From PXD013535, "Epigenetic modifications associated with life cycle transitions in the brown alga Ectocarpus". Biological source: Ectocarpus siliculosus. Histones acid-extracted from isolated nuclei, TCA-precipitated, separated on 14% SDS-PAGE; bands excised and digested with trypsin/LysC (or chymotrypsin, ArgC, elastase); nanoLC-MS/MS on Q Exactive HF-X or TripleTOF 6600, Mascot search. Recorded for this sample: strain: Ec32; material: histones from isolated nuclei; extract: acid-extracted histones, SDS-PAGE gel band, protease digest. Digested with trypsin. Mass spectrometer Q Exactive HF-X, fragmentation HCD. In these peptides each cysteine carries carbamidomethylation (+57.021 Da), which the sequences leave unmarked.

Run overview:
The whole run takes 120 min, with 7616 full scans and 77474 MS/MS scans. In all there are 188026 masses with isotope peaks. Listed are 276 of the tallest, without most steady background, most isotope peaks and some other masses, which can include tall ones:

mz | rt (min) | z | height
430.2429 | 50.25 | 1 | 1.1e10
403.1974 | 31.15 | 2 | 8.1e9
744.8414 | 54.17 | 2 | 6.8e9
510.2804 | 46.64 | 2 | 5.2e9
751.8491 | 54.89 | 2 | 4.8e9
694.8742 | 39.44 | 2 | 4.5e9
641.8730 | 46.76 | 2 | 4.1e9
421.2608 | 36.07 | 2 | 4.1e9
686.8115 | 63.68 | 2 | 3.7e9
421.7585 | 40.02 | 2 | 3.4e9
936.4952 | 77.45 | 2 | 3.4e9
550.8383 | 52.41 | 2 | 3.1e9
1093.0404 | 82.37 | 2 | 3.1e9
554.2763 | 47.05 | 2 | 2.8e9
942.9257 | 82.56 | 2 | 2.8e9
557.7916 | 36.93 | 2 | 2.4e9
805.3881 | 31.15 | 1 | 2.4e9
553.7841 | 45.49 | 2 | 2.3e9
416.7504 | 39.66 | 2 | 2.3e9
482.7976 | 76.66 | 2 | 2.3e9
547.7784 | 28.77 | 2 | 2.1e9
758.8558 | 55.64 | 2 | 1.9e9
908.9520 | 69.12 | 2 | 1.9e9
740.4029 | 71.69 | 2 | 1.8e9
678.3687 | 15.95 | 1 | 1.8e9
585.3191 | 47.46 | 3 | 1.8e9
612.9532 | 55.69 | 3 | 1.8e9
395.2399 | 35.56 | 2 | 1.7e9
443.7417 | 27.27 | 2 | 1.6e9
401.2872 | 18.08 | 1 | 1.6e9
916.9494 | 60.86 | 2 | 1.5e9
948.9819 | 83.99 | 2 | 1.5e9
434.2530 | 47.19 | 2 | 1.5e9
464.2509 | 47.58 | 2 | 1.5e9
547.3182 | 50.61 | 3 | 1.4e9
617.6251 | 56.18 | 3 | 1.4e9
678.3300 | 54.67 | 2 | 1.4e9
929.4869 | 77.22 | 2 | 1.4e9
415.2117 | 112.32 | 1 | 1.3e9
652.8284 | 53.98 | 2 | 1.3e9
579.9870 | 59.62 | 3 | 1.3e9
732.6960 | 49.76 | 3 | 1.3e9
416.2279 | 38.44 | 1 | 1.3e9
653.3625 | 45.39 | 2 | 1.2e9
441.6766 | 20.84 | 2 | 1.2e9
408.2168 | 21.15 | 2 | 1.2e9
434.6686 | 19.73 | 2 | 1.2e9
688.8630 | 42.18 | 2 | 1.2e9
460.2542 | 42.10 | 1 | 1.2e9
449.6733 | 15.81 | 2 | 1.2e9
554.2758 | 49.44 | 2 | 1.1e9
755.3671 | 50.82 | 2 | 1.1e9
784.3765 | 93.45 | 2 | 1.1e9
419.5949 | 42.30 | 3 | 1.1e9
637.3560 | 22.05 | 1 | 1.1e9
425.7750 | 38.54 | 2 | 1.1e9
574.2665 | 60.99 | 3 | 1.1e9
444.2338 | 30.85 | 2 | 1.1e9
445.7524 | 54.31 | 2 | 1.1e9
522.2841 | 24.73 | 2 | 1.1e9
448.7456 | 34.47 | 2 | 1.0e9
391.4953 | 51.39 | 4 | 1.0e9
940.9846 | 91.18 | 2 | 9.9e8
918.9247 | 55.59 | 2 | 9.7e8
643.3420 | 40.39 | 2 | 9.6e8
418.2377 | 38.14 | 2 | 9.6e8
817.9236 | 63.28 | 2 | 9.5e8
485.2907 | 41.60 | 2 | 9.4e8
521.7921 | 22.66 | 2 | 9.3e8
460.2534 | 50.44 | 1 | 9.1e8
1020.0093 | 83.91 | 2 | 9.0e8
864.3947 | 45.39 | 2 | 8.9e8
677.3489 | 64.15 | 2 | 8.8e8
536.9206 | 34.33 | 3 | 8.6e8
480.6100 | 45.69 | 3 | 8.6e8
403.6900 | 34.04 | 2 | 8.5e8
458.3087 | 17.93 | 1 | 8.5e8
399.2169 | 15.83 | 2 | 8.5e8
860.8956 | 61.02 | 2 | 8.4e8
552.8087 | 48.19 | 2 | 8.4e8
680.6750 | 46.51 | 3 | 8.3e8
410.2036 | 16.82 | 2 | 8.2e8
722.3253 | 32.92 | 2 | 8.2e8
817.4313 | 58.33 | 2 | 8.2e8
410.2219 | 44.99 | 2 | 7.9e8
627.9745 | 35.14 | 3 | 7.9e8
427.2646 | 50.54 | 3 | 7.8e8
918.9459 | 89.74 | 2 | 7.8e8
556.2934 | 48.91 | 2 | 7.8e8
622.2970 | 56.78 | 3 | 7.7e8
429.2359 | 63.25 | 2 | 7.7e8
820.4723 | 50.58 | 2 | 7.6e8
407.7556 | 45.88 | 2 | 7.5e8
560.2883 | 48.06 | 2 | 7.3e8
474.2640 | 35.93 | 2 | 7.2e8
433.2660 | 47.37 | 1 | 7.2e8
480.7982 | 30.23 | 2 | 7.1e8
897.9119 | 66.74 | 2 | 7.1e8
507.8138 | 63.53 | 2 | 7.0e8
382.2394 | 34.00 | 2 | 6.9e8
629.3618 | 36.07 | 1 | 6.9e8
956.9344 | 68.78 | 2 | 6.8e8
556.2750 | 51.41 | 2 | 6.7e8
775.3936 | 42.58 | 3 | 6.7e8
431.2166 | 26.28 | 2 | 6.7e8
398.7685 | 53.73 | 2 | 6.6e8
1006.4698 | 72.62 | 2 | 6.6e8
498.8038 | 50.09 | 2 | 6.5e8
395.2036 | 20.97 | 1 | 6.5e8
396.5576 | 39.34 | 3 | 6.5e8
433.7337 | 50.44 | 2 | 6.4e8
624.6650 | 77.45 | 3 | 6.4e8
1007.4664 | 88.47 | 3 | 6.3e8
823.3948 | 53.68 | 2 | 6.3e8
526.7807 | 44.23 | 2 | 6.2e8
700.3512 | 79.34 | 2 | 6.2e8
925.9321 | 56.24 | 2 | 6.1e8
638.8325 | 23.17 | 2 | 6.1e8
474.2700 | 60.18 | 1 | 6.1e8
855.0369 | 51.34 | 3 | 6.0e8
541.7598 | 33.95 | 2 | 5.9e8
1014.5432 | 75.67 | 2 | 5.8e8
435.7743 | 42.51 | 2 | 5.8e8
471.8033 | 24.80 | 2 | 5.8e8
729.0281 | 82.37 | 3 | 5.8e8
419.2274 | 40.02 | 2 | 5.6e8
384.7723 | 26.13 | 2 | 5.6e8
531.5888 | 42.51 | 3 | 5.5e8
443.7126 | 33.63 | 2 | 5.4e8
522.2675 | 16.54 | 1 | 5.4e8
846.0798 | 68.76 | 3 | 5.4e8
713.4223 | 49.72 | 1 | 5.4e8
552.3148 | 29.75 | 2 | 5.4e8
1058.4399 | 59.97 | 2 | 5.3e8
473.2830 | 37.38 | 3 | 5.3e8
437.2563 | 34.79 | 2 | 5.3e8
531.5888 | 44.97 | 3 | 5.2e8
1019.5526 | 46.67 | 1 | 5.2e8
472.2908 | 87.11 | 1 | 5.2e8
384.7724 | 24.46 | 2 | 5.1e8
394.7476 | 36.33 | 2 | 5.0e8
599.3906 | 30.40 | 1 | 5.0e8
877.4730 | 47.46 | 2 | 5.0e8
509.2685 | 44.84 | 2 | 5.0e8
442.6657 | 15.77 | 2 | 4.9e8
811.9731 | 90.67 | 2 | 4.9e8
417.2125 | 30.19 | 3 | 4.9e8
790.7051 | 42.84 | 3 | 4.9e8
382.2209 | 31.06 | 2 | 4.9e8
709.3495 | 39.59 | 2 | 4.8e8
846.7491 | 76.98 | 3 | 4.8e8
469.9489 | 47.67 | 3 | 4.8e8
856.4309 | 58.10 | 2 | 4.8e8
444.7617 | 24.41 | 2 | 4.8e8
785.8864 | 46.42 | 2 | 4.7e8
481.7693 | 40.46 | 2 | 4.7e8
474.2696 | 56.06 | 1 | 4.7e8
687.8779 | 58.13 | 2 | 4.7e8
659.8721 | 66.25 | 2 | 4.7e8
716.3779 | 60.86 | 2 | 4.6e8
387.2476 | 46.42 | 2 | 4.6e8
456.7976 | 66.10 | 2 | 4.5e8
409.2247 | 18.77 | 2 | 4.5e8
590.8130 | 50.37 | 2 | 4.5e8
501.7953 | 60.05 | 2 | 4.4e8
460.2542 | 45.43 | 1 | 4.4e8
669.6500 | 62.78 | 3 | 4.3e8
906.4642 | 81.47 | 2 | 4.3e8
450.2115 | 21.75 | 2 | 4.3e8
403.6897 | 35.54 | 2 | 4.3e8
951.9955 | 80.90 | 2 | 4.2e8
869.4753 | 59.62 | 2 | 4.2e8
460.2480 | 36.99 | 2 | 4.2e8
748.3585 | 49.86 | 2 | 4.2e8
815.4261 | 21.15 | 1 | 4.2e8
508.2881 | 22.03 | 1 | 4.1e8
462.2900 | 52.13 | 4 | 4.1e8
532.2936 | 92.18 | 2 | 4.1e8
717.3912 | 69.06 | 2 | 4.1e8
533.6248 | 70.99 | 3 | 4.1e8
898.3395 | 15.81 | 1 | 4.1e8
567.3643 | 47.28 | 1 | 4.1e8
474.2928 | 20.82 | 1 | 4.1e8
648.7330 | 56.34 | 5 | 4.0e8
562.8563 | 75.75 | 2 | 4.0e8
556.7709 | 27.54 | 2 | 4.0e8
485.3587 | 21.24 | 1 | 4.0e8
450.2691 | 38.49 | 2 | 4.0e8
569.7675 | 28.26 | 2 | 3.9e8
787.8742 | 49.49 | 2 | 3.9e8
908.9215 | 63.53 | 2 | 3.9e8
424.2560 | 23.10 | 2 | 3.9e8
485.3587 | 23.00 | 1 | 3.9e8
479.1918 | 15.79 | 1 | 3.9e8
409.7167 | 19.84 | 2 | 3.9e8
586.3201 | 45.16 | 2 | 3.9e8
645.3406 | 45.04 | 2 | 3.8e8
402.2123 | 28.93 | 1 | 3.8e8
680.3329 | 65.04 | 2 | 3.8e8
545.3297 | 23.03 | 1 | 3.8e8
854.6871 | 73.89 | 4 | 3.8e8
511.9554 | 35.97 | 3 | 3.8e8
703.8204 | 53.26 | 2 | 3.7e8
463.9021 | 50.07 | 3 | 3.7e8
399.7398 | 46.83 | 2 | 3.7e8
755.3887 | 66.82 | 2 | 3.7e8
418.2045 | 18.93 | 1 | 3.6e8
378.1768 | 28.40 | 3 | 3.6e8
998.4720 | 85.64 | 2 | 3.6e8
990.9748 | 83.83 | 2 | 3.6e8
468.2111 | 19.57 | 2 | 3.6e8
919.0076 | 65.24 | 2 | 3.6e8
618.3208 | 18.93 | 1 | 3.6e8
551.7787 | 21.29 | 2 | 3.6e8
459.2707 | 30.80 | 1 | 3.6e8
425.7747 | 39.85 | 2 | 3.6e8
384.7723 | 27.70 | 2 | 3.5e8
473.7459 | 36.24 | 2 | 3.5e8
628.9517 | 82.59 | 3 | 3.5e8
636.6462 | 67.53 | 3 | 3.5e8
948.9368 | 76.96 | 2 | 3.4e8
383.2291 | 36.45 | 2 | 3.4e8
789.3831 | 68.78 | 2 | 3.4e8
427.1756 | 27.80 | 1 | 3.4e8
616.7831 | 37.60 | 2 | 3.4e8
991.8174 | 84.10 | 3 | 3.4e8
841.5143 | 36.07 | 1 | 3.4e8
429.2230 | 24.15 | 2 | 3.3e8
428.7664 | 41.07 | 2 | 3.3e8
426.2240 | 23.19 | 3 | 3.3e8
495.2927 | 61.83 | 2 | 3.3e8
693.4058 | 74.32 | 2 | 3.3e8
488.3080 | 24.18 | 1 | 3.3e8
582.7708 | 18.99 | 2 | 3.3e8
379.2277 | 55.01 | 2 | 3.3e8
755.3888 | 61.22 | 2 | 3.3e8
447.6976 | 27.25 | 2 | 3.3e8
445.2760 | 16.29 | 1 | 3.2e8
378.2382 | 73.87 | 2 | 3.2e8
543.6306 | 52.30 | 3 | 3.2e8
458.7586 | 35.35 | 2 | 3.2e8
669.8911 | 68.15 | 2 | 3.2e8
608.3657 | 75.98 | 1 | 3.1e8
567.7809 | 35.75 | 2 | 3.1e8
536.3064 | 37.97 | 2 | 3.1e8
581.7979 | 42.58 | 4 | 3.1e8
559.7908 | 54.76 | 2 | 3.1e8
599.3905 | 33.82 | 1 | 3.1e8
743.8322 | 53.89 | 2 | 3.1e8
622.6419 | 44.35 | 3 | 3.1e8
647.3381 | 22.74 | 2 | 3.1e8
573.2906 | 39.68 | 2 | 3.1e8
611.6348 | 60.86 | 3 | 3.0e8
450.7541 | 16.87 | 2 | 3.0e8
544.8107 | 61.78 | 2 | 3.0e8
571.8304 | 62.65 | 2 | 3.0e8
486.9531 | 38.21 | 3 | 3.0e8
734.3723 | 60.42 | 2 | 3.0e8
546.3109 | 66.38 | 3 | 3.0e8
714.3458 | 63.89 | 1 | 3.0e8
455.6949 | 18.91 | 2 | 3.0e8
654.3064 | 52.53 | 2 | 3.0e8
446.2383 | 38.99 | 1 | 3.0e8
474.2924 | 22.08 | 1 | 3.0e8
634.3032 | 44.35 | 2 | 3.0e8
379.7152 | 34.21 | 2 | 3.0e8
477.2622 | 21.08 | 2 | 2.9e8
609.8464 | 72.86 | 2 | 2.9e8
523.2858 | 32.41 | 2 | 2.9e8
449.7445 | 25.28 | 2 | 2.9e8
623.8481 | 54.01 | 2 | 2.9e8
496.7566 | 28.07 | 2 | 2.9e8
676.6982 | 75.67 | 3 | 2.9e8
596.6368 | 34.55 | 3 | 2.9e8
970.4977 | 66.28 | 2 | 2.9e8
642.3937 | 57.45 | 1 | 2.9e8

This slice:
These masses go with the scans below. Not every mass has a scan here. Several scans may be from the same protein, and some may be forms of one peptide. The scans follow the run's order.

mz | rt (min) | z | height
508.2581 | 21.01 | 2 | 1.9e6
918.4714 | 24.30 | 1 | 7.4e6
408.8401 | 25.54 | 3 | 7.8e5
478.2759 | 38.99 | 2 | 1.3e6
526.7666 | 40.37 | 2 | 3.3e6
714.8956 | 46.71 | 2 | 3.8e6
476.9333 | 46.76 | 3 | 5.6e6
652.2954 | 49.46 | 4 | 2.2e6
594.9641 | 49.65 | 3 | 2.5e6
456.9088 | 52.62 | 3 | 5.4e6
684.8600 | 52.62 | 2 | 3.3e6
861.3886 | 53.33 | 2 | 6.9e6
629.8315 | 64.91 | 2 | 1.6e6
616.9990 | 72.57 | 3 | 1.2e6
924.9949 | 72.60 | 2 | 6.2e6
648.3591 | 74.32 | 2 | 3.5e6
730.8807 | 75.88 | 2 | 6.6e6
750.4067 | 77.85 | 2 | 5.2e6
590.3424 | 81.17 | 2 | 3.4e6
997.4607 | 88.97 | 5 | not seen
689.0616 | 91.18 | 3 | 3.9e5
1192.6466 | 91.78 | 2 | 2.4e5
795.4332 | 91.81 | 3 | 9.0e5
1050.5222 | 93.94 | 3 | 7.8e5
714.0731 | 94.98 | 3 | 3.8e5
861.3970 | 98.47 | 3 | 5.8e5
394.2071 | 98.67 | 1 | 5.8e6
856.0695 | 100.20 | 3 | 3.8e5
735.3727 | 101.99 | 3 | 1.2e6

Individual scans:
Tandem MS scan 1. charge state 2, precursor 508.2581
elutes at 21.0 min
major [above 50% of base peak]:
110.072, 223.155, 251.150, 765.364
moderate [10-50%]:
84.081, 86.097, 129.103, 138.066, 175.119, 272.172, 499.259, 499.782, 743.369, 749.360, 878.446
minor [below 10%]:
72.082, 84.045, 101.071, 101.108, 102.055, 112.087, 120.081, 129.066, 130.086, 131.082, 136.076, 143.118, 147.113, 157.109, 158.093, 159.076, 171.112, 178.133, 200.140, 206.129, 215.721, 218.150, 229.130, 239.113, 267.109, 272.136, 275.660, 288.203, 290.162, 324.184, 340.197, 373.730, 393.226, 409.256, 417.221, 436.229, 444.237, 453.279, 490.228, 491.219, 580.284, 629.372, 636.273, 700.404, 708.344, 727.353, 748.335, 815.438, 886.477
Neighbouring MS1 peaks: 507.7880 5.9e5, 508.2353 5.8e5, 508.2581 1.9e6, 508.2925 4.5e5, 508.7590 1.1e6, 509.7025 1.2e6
Fragment assignments: 84.045 (immonium Q-NH3); 86.097 (immonium L/I); 101.071 (immonium Q); 110.072 (immonium H); 112.087 (immonium R-NH3); 129.066 (GA internal); 136.076 (immonium Y); 143.118 (LG-CO internal); 157.109 (y1-H2O); 158.093 (y1-NH3); 171.112 (LG internal); 175.119 (y1); 223.155 (a2); 251.150 (b2); 272.136 (y3-NH3); 290.162 (b3-H2O); 417.221 (y5); 436.229 (b4); 580.284 (y6); 708.344 (y7); 727.353 (b7); 748.335 (y8-NH3); 765.364 (y8); 878.446 (y9)
ID: HLGQYGAGGR (firm)
From: NADH dehydrogenase (Ubiquinone) (NDA, D7FUY2)

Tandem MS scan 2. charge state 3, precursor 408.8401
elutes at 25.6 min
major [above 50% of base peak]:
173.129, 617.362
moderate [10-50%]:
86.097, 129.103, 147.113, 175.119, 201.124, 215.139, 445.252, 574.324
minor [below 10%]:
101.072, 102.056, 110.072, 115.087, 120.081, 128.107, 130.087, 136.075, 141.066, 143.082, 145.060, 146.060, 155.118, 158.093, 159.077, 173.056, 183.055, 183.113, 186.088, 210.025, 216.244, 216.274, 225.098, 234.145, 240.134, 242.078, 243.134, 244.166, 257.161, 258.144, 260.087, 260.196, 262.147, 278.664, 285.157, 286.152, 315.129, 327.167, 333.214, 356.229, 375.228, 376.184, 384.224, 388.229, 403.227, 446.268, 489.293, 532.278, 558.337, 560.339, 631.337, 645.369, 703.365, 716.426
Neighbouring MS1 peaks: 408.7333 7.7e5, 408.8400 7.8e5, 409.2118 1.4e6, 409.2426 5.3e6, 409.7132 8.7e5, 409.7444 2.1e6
Fragment assignments: nothing assigned
ID: not identified
A peptide near this m/z would explain some peaks: TVGAGVVSK/2 at m/z 409.24, with 147.113 (y1); 201.124 (b2); 234.145 (y2); 258.144 (b3); 333.214 (y3); 560.339 (y6); 617.362 (y7); 716.426 (y8)

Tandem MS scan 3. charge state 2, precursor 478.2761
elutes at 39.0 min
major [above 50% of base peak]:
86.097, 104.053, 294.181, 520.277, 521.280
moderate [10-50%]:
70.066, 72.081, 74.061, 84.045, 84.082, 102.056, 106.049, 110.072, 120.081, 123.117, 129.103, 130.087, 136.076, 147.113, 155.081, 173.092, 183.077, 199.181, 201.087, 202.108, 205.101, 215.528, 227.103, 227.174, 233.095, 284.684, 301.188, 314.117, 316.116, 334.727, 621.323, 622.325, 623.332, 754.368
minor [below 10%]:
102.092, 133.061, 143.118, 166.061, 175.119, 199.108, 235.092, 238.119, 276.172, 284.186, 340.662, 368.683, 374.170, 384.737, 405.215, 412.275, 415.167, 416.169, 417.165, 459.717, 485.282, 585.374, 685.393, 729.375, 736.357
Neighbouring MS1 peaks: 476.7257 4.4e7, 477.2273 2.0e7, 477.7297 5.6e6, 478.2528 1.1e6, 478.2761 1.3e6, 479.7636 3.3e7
Fragment assignments: nothing assigned
ID: unassigned

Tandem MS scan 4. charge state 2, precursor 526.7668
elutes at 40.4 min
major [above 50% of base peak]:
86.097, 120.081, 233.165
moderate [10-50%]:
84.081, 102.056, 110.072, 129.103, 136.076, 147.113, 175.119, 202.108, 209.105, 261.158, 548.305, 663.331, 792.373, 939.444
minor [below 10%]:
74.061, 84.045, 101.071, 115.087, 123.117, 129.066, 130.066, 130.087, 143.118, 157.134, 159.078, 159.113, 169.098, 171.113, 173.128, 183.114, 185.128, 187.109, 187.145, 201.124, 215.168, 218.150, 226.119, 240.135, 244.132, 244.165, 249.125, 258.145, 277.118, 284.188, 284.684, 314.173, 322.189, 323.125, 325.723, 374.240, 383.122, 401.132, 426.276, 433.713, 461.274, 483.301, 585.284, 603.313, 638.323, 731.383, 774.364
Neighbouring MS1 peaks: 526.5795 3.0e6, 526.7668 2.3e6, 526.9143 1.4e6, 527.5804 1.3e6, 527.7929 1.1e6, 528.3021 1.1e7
Fragment assignments: 84.045 (immonium E-H2O); 84.081 (immonium K-NH3); 86.097 (immonium L/I); 102.056 (immonium E); 120.081 (immonium F); 129.103 (y1-H2O); 130.087 (y1-NH3); 147.113 (y1); 173.128 (SI-CO internal); 183.114 (SI-H2O internal); 201.124 (SI internal); 233.165 (a2); 244.132 (y2-NH3); 249.125 (FE-CO internal); 261.158 (b2); 277.118 (FE internal); 374.240 (y3); 461.274 (y4); 548.305 (y5); 663.331 (y6); 774.364 (b7-H2O); 792.373 (b7); 939.444 (y8)
ID: LFEDSSINK (firm)
From: GPA4, alpha subunit of a heterotrimeric G protein (GPA4, D8LBA2)

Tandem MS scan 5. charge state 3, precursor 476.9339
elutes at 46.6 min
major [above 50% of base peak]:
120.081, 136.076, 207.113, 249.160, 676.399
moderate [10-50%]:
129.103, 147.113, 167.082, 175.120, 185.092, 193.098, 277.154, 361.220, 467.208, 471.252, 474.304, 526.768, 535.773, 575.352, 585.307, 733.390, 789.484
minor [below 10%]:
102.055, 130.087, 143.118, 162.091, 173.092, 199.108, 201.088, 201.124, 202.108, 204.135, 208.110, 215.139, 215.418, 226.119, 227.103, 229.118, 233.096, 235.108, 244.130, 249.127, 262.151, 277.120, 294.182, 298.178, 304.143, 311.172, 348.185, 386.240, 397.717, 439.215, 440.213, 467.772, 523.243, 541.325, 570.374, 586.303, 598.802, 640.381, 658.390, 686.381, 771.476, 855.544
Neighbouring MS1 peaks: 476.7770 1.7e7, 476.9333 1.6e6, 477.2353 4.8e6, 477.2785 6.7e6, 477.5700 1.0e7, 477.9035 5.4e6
Fragment assignments: 102.055 (a1); 120.081 (immonium F); 129.103 (y1-H2O); 130.087 (y1-NH3); 147.113 (y1); 173.092 (a2); 201.088 (b2); 201.124 (y2-NH3); 298.178 (y3-NH3); 541.325 (y10(2+)); 570.374 (y5); 855.544 (y8)
ID: EAFPEATIVRPAK (good)
From: NADH dehydrogenase (Ubiquinone) (NDA, D7FUY2)
Another precursor seems to contribute: YLTTLVSR/2 at m/z 476.78, with 175.120 (y1); 262.151 (y2); 277.154 (b2); 361.220 (y3); 474.304 (y4); 575.352 (y5); 676.399 (y6); 789.484 (y7)

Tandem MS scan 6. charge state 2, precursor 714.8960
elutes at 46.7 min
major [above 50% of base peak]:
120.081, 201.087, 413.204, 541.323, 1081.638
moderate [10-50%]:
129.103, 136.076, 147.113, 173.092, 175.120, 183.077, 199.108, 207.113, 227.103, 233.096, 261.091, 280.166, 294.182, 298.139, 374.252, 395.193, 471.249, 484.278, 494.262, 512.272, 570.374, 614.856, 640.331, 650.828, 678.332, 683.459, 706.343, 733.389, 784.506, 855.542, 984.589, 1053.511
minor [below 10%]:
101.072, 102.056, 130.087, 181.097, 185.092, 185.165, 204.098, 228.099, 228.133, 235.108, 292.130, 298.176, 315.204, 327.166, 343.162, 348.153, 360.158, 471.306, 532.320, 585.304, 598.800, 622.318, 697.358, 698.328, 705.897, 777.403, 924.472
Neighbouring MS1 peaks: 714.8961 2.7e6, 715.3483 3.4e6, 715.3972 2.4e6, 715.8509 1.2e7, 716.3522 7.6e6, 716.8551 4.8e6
The same neutral mass as scan 5, at another charge and at about the same time. Shared peaks include that scan's b2, y1, y5, y8 and y10(2+).
Fragment assignments: 102.056 (a1); 120.081 (immonium F); 129.103 (y1-H2O); 130.087 (y1-NH3); 147.113 (y1); 173.092 (a2); 183.077 (b2-H2O); 199.108 (PE-CO internal); 201.087 (b2); 227.103 (PE internal); 298.139 (PEA internal); 298.176 (y3-NH3); 315.204 (y3); 348.153 (b3); 471.306 (y4); 512.272 (PEATI internal); 532.320 (y10-H2O(2+)); 541.323 (y10(2+)); 570.374 (y5); 614.856 (y11(2+)); 683.459 (y6); 705.897 (prec-H2O(2+)); 784.506 (y7); 855.542 (y8); 984.589 (y9); 1081.638 (y10)
ID: EAFPEATIVRPAK (firm)
From: NADH dehydrogenase (Ubiquinone) (NDA, D7FUY2)

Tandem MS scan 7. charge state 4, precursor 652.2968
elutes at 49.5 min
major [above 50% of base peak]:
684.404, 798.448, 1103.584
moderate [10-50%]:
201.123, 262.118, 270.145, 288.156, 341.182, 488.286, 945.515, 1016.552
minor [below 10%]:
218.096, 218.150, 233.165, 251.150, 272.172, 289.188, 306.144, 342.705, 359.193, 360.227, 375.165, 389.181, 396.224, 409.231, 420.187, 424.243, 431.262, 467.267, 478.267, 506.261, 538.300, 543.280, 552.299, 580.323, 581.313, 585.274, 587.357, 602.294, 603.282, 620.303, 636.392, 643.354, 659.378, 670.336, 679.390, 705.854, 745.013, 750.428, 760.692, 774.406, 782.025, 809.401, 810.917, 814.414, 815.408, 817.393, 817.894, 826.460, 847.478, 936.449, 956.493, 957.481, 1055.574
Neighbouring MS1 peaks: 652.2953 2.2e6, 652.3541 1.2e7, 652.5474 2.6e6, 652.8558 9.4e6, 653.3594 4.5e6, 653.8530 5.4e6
Fragment assignments: nothing assigned
ID: no reliable match

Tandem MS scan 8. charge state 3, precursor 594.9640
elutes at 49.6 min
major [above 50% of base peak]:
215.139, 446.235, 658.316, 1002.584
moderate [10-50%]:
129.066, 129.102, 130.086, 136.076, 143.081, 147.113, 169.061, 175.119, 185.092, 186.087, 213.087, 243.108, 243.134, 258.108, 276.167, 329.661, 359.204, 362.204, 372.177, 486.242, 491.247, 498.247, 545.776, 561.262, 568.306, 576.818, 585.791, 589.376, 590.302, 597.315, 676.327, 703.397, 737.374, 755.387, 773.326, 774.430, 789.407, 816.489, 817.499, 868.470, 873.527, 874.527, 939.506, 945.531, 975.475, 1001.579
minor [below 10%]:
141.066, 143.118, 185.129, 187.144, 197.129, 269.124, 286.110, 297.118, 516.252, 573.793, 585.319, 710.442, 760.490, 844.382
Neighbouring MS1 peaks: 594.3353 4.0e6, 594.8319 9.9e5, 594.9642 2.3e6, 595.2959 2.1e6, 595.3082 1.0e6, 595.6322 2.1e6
Fragment assignments: 175.119 (y1); 258.108 (AAD internal); 329.661 (y6(2+)); 359.204 (y3); 446.235 (y4); 498.247 (b4); 561.262 (y5); 597.315 (b5); 658.316 (y6); 737.374 (b7-H2O); 755.387 (b7); 844.382 (y8); 868.470 (b8); 939.506 (b9)
ID: NFVHVSALAADPDSPSR (firm)
From: NADH dehydrogenase (Ubiquinone) (NDA, D7FUY2)

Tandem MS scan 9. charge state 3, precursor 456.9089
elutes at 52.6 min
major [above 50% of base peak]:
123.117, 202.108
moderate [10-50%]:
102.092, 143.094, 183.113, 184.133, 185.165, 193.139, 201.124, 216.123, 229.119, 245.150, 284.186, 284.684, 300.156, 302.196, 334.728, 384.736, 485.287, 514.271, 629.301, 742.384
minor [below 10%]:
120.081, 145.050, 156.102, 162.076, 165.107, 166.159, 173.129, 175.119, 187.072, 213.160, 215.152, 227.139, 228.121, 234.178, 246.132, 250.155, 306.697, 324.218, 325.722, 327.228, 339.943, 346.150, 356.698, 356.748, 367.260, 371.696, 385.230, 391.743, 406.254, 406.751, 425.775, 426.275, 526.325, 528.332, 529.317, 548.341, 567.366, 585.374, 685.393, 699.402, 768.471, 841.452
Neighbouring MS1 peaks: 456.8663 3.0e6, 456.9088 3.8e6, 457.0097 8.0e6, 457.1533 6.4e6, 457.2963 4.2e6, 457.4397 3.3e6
Fragment assignments: 175.119 (y1); 201.124 (a2); 229.119 (b2); 300.156 (b3); 371.696 (y6(2+)); 514.271 (y4); 629.301 (y5); 742.384 (y6); 841.452 (y7)
ID: EVADLVLDTTHR (good)
From: NADH dehydrogenase (Ubiquinone) (NDA, D7FUY2)

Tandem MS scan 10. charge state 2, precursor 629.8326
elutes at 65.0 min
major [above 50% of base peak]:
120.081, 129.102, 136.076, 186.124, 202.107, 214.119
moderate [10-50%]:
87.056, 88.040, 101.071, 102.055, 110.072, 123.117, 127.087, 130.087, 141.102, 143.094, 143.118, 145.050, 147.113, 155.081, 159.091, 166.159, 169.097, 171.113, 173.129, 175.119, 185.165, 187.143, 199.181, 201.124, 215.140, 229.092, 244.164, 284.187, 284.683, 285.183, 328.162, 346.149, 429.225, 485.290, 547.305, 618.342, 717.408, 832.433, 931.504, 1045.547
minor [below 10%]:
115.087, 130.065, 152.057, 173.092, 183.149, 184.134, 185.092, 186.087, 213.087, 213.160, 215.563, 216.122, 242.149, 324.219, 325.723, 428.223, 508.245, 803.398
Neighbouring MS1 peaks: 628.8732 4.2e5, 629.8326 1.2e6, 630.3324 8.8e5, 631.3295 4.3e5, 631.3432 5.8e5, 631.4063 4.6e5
Fragment assignments: 87.056 (a1); 88.040 (immonium D); 175.119 (y1); 186.124 (a2); 214.119 (b2); 328.162 (b3); 547.305 (y5); 618.342 (y6); 717.408 (y7); 832.433 (y8); 931.504 (y9); 1045.547 (y10)
ID: NVNVDVAGMLAR (firm)
From: NADH dehydrogenase (Ubiquinone) (NDA, D7FUY2)

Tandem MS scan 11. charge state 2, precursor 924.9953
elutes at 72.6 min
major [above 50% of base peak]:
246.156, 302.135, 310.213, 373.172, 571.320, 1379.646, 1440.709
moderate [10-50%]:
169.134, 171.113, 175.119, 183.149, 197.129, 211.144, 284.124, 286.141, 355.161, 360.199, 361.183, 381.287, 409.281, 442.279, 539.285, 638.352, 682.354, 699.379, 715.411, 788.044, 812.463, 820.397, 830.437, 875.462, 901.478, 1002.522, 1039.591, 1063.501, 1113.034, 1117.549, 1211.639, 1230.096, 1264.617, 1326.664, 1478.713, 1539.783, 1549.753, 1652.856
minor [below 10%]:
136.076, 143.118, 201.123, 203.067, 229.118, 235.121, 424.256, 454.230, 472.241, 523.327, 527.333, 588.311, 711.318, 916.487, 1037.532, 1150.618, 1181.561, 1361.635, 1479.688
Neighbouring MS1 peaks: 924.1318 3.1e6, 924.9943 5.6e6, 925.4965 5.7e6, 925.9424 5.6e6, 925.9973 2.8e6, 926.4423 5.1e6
Fragment assignments: 169.134 (a2); 175.119 (y1); 183.149 (PL-CO internal); 197.129 (b2); 201.123 (ID-CO internal); 211.144 (PL internal); 229.118 (ID internal); 246.156 (y2); 310.213 (b3); 361.183 (y3); 381.287 (a4); 409.281 (b4); 424.256 (PLVN internal); 454.230 (QPID internal); 523.327 (b5); 539.285 (PLVND internal); 571.320 (y5); 638.352 (b6); 682.354 (y6-NH3); 699.379 (y6); 812.463 (y7); 875.462 (y16(2+)); 916.487 (prec-NH3(2+)); 1037.532 (b10); 1039.591 (y9); 1150.618 (b11); 1211.639 (y11); 1326.664 (y12); 1440.709 (y13); 1539.783 (y14); 1652.856 (y15)
ID: VPLVNDGDNLIQPIDAR (firm)
From: NADH dehydrogenase (Ubiquinone) (NDA, D7FUY2)

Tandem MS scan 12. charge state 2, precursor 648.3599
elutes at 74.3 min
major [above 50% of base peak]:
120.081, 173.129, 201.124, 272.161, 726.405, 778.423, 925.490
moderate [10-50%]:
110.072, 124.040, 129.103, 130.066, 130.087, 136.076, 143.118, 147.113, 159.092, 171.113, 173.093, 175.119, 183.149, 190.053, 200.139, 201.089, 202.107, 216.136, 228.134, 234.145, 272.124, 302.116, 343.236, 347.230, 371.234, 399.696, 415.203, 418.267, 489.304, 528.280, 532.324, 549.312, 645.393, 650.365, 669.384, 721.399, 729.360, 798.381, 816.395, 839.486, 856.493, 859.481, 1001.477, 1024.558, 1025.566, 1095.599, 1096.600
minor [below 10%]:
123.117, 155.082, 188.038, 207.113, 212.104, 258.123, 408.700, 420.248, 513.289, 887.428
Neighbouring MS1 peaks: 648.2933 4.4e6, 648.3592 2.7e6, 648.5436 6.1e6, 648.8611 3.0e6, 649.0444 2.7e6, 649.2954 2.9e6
Fragment assignments: 120.081 (immonium F); 173.129 (a2); 175.119 (y1); 201.124 (b2); 272.161 (b3); 343.236 (a4); 371.234 (b4); 549.312 (y5); 650.365 (y6); 721.399 (y7); 778.423 (y8); 925.490 (y9); 1024.558 (y10); 1025.566 (y10 isotope); 1095.599 (y11); 1096.600 (y11 isotope)
ID: TVAVFGATGFLGR (firm)
From: NADH dehydrogenase (Ubiquinone) (NDA, D7FUY2)

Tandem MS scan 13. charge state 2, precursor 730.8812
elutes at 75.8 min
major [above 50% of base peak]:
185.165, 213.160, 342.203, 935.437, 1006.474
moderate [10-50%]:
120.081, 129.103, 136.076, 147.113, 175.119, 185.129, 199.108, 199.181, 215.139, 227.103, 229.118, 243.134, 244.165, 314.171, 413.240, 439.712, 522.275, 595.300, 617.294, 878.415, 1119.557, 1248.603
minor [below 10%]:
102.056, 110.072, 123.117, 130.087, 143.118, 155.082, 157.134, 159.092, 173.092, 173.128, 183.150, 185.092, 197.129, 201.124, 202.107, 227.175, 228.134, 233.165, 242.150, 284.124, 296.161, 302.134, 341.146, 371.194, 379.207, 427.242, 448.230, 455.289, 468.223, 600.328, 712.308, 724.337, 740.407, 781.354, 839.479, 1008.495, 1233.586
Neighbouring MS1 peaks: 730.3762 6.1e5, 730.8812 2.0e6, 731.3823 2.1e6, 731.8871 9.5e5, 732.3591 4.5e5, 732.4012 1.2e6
Fragment assignments: 102.056 (immonium E); 120.081 (immonium F); 155.082 (GP internal); 157.134 (LA-CO internal); 159.092 (immonium W); 175.119 (y1); 185.129 (LA internal); 185.165 (a2); 201.124 (VE-CO internal); 213.160 (b2); 215.139 (EL-CO internal); 229.118 (VE internal); 242.150 (LAG internal); 243.134 (EL internal); 284.124 (PGE internal); 296.161 (ELA-H2O internal); 314.171 (ELA internal); 341.146 (GPGE internal); 342.203 (b3); 371.194 (ELAG internal); 413.240 (VELA internal); 439.712 (y7(2+)); 448.230 (y3); 455.289 (b4); 468.223 (y8(2+)); 595.300 (y4); 724.337 (y5); 878.415 (y7); 935.437 (y8); 1006.474 (y9); 1119.557 (y10); 1248.603 (y11)
ID: LVELAGPGEFSWR (firm)
From: NADH dehydrogenase (Ubiquinone) (NDA, D7FUY2)

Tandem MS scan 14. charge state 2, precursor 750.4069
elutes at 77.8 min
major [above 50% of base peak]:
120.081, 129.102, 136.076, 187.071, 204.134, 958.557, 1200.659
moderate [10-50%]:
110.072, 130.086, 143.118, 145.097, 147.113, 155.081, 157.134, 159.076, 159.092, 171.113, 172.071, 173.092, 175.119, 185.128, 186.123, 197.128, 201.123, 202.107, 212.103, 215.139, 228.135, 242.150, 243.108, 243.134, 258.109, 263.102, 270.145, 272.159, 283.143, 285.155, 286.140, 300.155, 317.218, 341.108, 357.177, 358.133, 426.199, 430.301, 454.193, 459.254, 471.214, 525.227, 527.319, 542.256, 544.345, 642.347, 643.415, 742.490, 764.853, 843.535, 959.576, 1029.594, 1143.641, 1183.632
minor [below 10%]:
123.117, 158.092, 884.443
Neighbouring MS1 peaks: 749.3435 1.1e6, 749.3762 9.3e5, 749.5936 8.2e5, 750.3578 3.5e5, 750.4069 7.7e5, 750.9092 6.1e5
Fragment assignments: 129.102 (y1-H2O); 130.086 (y1-NH3); 143.118 (IG-CO internal); 147.113 (y1); 157.134 (AI-CO internal); 159.076 (a2); 171.113 (IG internal); 172.071 (GN internal); 185.128 (AI internal); 186.123 (y2-H2O); 187.071 (b2); 201.123 (TV internal); 204.134 (y2); 228.135 (NL internal); 242.150 (AIG internal); 243.108 (GNA internal); 272.159 (a3); 285.155 (IGN internal); 300.155 (b3); 317.218 (y3); 357.177 (b4); 358.133 (GNAD internal); 430.301 (y4); 454.193 (b5-NH3); 525.227 (b6-NH3); 527.319 (y5-NH3); 542.256 (b6); 544.345 (y5); 643.415 (y6); 742.490 (y7); 843.535 (y8); 958.557 (y9); 1029.594 (y10); 1143.641 (y11); 1183.632 (y12-NH3); 1200.659 (y12)
ID: DAIGNADTVVNLIGK (firm)
From: NADH dehydrogenase (Ubiquinone) (NDA, D7FUY2)

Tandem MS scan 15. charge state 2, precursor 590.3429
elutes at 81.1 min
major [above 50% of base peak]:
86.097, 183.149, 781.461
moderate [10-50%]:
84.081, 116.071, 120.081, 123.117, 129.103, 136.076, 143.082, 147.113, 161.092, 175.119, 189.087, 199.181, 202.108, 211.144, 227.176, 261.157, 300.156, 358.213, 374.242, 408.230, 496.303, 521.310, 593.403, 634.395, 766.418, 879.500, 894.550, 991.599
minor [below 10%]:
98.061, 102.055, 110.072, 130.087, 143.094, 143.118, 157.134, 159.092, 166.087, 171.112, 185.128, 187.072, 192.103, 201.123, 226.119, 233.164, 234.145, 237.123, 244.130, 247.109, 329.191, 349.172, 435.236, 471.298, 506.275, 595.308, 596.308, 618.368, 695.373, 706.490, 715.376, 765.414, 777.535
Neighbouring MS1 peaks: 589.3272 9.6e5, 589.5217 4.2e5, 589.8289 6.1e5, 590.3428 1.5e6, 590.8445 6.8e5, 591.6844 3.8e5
Fragment assignments: 84.081 (immonium K-NH3); 86.097 (immonium L/I); 120.081 (immonium F); 129.103 (y1-H2O); 130.087 (y1-NH3); 147.113 (y1); 161.092 (a2); 189.087 (b2); 244.130 (y2-NH3); 261.157 (y2); 358.213 (PIF internal); 374.242 (y3); 408.230 (FLF internal); 471.298 (PIFL internal); 496.303 (y8(2+)); 521.310 (y4); 618.368 (PIFLF internal); 634.395 (y5); 781.461 (y6); 894.550 (y7); 991.599 (y8)
ID: STPIFLFLNK (firm)
From: GPA4, alpha subunit of a heterotrimeric G protein (GPA4, D8LBA2)
Another precursor seems to contribute: ADILAVFVDSK/2 at m/z 589.33, with 187.072 (b2); 234.145 (y2); 300.156 (b3); 349.172 (y3); 595.308 (y5); 765.414 (y7)

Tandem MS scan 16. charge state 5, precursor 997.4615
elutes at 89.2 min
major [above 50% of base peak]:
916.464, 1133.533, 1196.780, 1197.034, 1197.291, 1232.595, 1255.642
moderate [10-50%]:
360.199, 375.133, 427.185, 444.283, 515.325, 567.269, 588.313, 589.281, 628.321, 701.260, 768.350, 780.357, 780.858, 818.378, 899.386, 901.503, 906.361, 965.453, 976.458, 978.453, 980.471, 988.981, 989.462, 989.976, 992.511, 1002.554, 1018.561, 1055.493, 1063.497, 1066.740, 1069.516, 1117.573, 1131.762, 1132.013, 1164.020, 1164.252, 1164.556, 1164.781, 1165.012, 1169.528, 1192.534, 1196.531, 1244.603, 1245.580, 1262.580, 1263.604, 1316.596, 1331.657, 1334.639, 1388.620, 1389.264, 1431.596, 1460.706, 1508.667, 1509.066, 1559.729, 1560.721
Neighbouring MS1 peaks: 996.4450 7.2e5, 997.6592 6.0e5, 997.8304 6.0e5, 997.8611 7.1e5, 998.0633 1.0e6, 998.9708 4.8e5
Fragment assignments: nothing assigned
ID: no reliable match

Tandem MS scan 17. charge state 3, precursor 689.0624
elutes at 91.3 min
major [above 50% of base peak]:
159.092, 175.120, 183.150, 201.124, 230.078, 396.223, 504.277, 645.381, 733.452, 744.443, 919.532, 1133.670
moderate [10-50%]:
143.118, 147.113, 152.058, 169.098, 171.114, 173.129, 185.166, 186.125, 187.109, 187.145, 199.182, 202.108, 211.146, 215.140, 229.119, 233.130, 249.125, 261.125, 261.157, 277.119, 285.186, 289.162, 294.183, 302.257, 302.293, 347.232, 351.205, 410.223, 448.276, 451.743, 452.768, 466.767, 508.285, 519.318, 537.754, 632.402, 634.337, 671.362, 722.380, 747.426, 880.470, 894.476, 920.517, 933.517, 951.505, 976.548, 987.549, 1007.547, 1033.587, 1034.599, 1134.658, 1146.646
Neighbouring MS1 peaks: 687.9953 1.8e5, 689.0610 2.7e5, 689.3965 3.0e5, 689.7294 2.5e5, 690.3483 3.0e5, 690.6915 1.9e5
Fragment assignments: 147.113 (y1); 159.092 (immonium W); 183.150 (a2); 211.146 (b2); 347.232 (y3); 410.223 (b8(2+)); 448.276 (y4); 466.767 (b9(2+)); 508.285 (b10-H2O(2+)); 519.318 (y5); 632.402 (y6); 722.380 (b7); 733.452 (y7); 894.476 (b17-H2O(2+)); 919.532 (y8); 976.548 (y18(2+)); 1033.587 (b10); 1133.670 (y10); 1146.646 (b11)
ID: LPGDKPNPLTLWTLATSLK (firm)
From: TATA-binding protein interacting (TIP20) domain-containing protein (Esi_0168_0022, D8LGI7)

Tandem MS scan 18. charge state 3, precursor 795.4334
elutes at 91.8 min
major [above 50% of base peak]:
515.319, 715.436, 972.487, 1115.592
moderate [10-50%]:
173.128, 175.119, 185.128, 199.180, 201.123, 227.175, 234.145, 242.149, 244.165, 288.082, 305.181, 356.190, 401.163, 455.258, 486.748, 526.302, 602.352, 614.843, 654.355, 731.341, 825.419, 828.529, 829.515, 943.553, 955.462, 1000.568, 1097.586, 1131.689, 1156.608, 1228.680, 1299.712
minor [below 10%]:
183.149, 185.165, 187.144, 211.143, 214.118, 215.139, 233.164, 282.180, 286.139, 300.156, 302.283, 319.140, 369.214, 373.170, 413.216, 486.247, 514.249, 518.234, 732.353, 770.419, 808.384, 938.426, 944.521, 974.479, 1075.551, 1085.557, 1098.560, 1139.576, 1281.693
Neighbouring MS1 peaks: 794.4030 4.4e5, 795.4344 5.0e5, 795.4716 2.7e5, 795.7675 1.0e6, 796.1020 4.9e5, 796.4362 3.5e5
Fragment assignments: 183.149 (PL-CO internal); 185.128 (IA internal); 199.180 (IL-CO internal); 201.123 (y4-NH3(2+)); 211.143 (PL internal); 214.118 (NV internal); 227.175 (IL internal); 234.145 (y2); 242.149 (b2); 282.180 (PLA internal); 286.139 (GDI internal); 305.181 (y3); 319.140 (GNF internal); 356.190 (b3); 369.214 (SPLA internal); 413.216 (QNVA internal); 455.258 (b4); 515.319 (y5); 526.302 (b5); 602.352 (y6); 654.355 (b6); 715.436 (y7); 808.384 (b8-NH3); 825.419 (b8); 828.529 (y8); 943.553 (y9); 955.462 (b9-NH3); 972.487 (b9); 1000.568 (y10); 1085.557 (b10); 1097.586 (y11-NH3); 1139.576 (b11-NH3); 1156.608 (b11); 1281.693 (y13-NH3)
ID: LQNVAQGNFIALNGDILSPLASK isolated at M+1 (good)
From: Uncharacterized protein ycf54 (ycf54, D1J778)

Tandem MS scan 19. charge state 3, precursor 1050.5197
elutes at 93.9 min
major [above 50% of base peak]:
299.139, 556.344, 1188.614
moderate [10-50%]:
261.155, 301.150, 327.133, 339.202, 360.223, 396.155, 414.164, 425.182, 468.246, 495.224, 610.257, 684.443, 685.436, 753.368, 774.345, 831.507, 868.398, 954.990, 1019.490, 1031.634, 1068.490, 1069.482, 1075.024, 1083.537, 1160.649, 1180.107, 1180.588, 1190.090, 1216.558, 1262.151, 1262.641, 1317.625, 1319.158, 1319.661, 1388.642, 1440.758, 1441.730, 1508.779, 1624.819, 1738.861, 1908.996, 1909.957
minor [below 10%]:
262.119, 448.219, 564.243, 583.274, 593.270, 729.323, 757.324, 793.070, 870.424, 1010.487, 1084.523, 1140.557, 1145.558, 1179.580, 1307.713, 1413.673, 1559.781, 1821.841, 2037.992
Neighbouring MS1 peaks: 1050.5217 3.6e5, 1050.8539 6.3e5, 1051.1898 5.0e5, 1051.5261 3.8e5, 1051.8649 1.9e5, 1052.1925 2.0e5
Fragment assignments: 261.155 (y2); 262.119 (NF internal); 299.139 (a2); 301.150 (SVN internal); 327.133 (b2); 339.202 (PLQ internal); 360.223 (y3); 396.155 (b3-H2O); 414.164 (b3); 448.219 (SVNF internal); 468.246 (PLQE internal); 495.224 (b4-H2O); 556.344 (y5); 610.257 (b5-NH3); 684.443 (y6); 757.324 (b6-NH3); 774.345 (b6); 831.507 (y7); 954.990 (y17(2+)); 1010.487 (y18-H2O(2+)); 1019.490 (y18(2+)); 1031.634 (y9); 1075.024 (y19-NH3(2+)); 1083.537 (y19(2+)); 1160.649 (y10); 1179.580 (y21-H2O(2+)); 1180.107 (y21-NH3(2+)); 1188.614 (y21(2+)); 1262.151 (y22(2+)); 1307.713 (y11); 1319.158 (y23(2+)); 1319.661 (y23(2+) isotope); 1738.861 (y15); 1908.996 (y17); 2037.992 (y18)
ID: YYSVNFPLQEGIDDNSFESIFKPVVNK (firm)
From: Histone deacetylase (Esi_0181_0051, D8LGV7)

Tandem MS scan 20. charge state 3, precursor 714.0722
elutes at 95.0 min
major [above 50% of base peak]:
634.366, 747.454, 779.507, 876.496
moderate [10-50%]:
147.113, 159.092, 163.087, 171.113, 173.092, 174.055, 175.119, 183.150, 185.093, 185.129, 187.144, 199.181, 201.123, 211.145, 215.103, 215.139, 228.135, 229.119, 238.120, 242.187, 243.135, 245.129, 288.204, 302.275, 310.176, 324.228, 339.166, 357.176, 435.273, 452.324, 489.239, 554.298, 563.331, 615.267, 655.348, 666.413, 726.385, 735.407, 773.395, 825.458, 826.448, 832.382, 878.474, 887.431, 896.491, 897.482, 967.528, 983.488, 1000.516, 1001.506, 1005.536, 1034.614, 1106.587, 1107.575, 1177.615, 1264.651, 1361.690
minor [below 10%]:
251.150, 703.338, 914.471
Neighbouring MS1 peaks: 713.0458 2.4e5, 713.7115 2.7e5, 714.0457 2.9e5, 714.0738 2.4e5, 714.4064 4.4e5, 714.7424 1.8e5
Fragment assignments: 173.092 (AT internal); 175.119 (y1); 183.150 (PI-CO internal); 185.093 (PS internal); 185.129 (LA internal); 201.123 (DL-CO internal); 211.145 (PI internal); 215.103 (b2); 215.139 (EL-CO internal); 229.119 (DL internal); 242.187 (LK internal); 243.135 (EL internal); 288.204 (y2); 310.176 (b3-H2O); 324.228 (PIL internal); 357.176 (PSAT internal); 435.273 (y3); 452.324 (LKPI internal); 563.331 (y4); 615.267 (PSATEE internal); 634.366 (y5); 666.413 (b6); 747.454 (y6); 779.507 (b7); 876.496 (y7); 1005.536 (y8); 1034.614 (b10); 1106.587 (y9); 1177.615 (y10); 1264.651 (y11); 1361.690 (y12)
ID: VDLKPILPSATEELAQFLR (firm)
From: TATA-binding protein interacting (TIP20) domain-containing protein (Esi_0168_0022, D8LGI7)

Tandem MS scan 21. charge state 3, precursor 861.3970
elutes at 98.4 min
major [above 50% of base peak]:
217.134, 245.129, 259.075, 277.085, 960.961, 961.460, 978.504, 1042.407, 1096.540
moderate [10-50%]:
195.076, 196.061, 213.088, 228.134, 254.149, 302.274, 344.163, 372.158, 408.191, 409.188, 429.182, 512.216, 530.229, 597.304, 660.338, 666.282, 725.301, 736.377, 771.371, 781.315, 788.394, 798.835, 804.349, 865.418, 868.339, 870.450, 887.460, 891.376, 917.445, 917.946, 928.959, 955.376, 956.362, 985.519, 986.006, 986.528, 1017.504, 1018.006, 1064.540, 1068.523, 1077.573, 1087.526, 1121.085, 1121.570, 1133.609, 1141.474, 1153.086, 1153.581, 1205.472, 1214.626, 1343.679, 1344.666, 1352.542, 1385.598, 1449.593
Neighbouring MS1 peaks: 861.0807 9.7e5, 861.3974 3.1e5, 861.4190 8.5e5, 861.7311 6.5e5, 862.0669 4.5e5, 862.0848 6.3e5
Fragment assignments: 228.134 (b2); 408.191 (PFY internal); 409.188 (y3); 660.338 (b6); 666.282 (y5); 725.301 (y12(2+)); 771.371 (b7-NH3); 781.315 (y6); 788.394 (b7); 798.835 (y13(2+)); 804.349 (y7-CH4SO); 868.339 (y7); 887.460 (b8); 891.376 (y8-CH4SO); 955.376 (y8); 986.528 (b9); 1042.407 (y9); 1133.609 (b10); 1141.474 (y10-CH4SO); 1205.472 (y10); 1352.542 (y11); 1385.598 (y12-CH4SO); 1449.593 (y12)
ID: VQFDLGQVVFPFYSSSDEQSM(ox)R (firm)
From: NADH dehydrogenase (Ubiquinone) (NDA, D7FUY2)
Another precursor seems to contribute: EM(ox)IGTISTEM(ox)LEHVLESFAQGAR/3 at m/z 861.08, with 277.085 (b2); 736.377 (y7); 865.418 (y8); 978.504 (y9); 1077.573 (y10); 1214.626 (y11)

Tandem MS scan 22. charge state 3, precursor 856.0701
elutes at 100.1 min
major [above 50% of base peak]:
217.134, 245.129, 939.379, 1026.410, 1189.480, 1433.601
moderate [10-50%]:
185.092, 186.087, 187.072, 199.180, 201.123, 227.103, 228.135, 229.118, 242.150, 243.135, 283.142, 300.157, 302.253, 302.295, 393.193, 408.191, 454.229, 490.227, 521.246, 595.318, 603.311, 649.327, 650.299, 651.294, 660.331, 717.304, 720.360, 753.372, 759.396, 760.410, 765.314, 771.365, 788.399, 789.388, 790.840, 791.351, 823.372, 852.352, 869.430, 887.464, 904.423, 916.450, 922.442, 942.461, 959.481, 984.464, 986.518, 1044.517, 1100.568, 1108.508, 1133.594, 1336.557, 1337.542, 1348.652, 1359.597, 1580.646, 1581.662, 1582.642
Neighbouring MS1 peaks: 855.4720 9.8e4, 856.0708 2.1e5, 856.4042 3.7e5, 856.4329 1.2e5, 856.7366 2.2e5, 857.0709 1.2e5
Relative to scan 21, the neutral mass is about 15.98 Da lighter. Shared peaks include scan 21's b2, b6, b7, b8, b9 and b10. Shifted by that mass: scan 21's y5 to 650.299, y7 to 852.352, y8 to 939.379, y9 to 1026.410, y10 to 1189.480.
Fragment assignments: 186.087 (GQ internal); 201.123 (DL-CO internal); 217.134 (FP-CO internal); 228.135 (b2); 229.118 (DL internal); 245.129 (FP internal); 393.193 (y3); 408.191 (PFY internal); 490.227 (b4); 521.246 (y4); 603.311 (b5); 650.299 (y5); 660.331 (b6); 717.304 (y12(2+)); 765.314 (y6); 771.365 (b7-NH3); 788.399 (b7); 790.840 (y13(2+)); 852.352 (y7); 887.464 (b8); 939.379 (y8); 986.518 (b9); 1026.410 (y9); 1133.594 (b10); 1189.480 (y10); 1336.557 (y11); 1433.601 (y12); 1580.646 (y13); 1581.662 (y13 isotope)
ID: VQFDLGQVVFPFYSSSDEQSMR (firm)
From: NADH dehydrogenase (Ubiquinone) (NDA, D7FUY2)

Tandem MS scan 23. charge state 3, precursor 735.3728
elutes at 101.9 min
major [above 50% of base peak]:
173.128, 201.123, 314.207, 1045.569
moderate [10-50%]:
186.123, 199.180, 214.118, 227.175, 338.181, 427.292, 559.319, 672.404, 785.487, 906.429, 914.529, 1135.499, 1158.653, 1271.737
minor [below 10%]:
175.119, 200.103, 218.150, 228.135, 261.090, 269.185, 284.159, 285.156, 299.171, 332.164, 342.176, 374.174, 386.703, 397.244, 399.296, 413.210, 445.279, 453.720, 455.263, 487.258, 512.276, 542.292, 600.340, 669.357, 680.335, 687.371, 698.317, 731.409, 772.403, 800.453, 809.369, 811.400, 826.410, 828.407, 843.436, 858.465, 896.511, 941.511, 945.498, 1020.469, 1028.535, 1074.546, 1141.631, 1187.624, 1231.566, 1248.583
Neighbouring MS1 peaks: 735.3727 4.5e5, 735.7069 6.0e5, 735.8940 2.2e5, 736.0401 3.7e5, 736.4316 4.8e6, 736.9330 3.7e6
Fragment assignments: 175.119 (y1); 186.123 (a2); 214.118 (b2); 285.156 (b3); 338.181 (y2); 413.210 (b4); 453.720 (y7(2+)); 680.335 (y5); 772.403 (b7); 809.369 (y6); 826.410 (b8-NH3); 843.436 (b8); 906.429 (y7); 1020.469 (y8); 1135.499 (y9); 1231.566 (y10-NH3); 1248.583 (y10)
ID: NVAQVLM(ox)AIIDNPENLDYR (firm)
From: NADH dehydrogenase (Ubiquinone) (NDA, D7FUY2)

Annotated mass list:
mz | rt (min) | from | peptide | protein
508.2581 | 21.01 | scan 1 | HLGQYGAGGR | NDA
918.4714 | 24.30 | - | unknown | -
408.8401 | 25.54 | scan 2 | unknown | -
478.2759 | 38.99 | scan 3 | unknown | -
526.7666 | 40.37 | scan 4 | LFEDSSINK | GPA4
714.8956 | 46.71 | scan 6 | EAFPEATIVRPAK | NDA
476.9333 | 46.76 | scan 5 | EAFPEATIVRPAK | NDA
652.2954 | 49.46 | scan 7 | unknown | -
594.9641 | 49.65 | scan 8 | NFVHVSALAADPDSPSR | NDA
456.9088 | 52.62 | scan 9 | EVADLVLDTTHR | NDA
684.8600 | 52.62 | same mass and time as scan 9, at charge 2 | EVADLVLDTTHR | NDA
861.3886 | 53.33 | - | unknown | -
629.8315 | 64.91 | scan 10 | NVNVDVAGMLAR | NDA
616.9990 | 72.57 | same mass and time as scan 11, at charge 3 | VPLVNDGDNLIQPIDAR | NDA
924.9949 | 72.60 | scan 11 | VPLVNDGDNLIQPIDAR | NDA
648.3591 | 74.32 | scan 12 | TVAVFGATGFLGR | NDA
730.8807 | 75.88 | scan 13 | LVELAGPGEFSWR | NDA
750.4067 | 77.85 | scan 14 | DAIGNADTVVNLIGK | NDA
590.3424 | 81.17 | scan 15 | STPIFLFLNK | GPA4
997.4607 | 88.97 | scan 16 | unknown | -
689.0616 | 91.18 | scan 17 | LPGDKPNPLTLWTLATSLK | TATA-binding protein interacting (TIP20) domain-containing protein (D8LGI7)
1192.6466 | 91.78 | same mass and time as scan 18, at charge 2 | LQNVAQGNFIALNGDILSPLASK isolated at M+1 | ycf54
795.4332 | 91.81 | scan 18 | LQNVAQGNFIALNGDILSPLASK isolated at M+1 | ycf54
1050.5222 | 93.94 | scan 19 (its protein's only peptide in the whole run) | YYSVNFPLQEGIDDNSFESIFKPVVNK | Histone deacetylase (D8LGV7) (rests on one peptide)
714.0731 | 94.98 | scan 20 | VDLKPILPSATEELAQFLR | TATA-binding protein interacting (TIP20) domain-containing protein (D8LGI7)
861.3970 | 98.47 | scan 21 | VQFDLGQVVFPFYSSSDEQSM(ox)R | NDA
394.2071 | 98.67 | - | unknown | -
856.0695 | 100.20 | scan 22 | VQFDLGQVVFPFYSSSDEQSMR | NDA
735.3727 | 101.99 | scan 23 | NVAQVLM(ox)AIIDNPENLDYR | NDA

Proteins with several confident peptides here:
- Scans 1, 5, 6, 8, 9, 10, 11, 12, 13, 14, 21, 22 and 23: 11 peptides of NADH dehydrogenase (Ubiquinone) (NDA, D7FUY2). These scans cover residues 24-33, 40-52, 81-117, 143-154, 163-179, 193-205, 227-262 and 265-289 of its 376 residues.
- Scans 4 and 15: 2 peptides of GPA4, alpha subunit of a heterotrimeric G protein (GPA4, D8LBA2). These scans cover residues 233-241 and 260-269 of its 364 residues.
- Scans 17 and 20: 2 peptides of TATA-binding protein interacting (TIP20) domain-containing protein (Esi_0168_0022, D8LGI7). These scans cover residues 582-600 and 920-938 of its 1169 residues.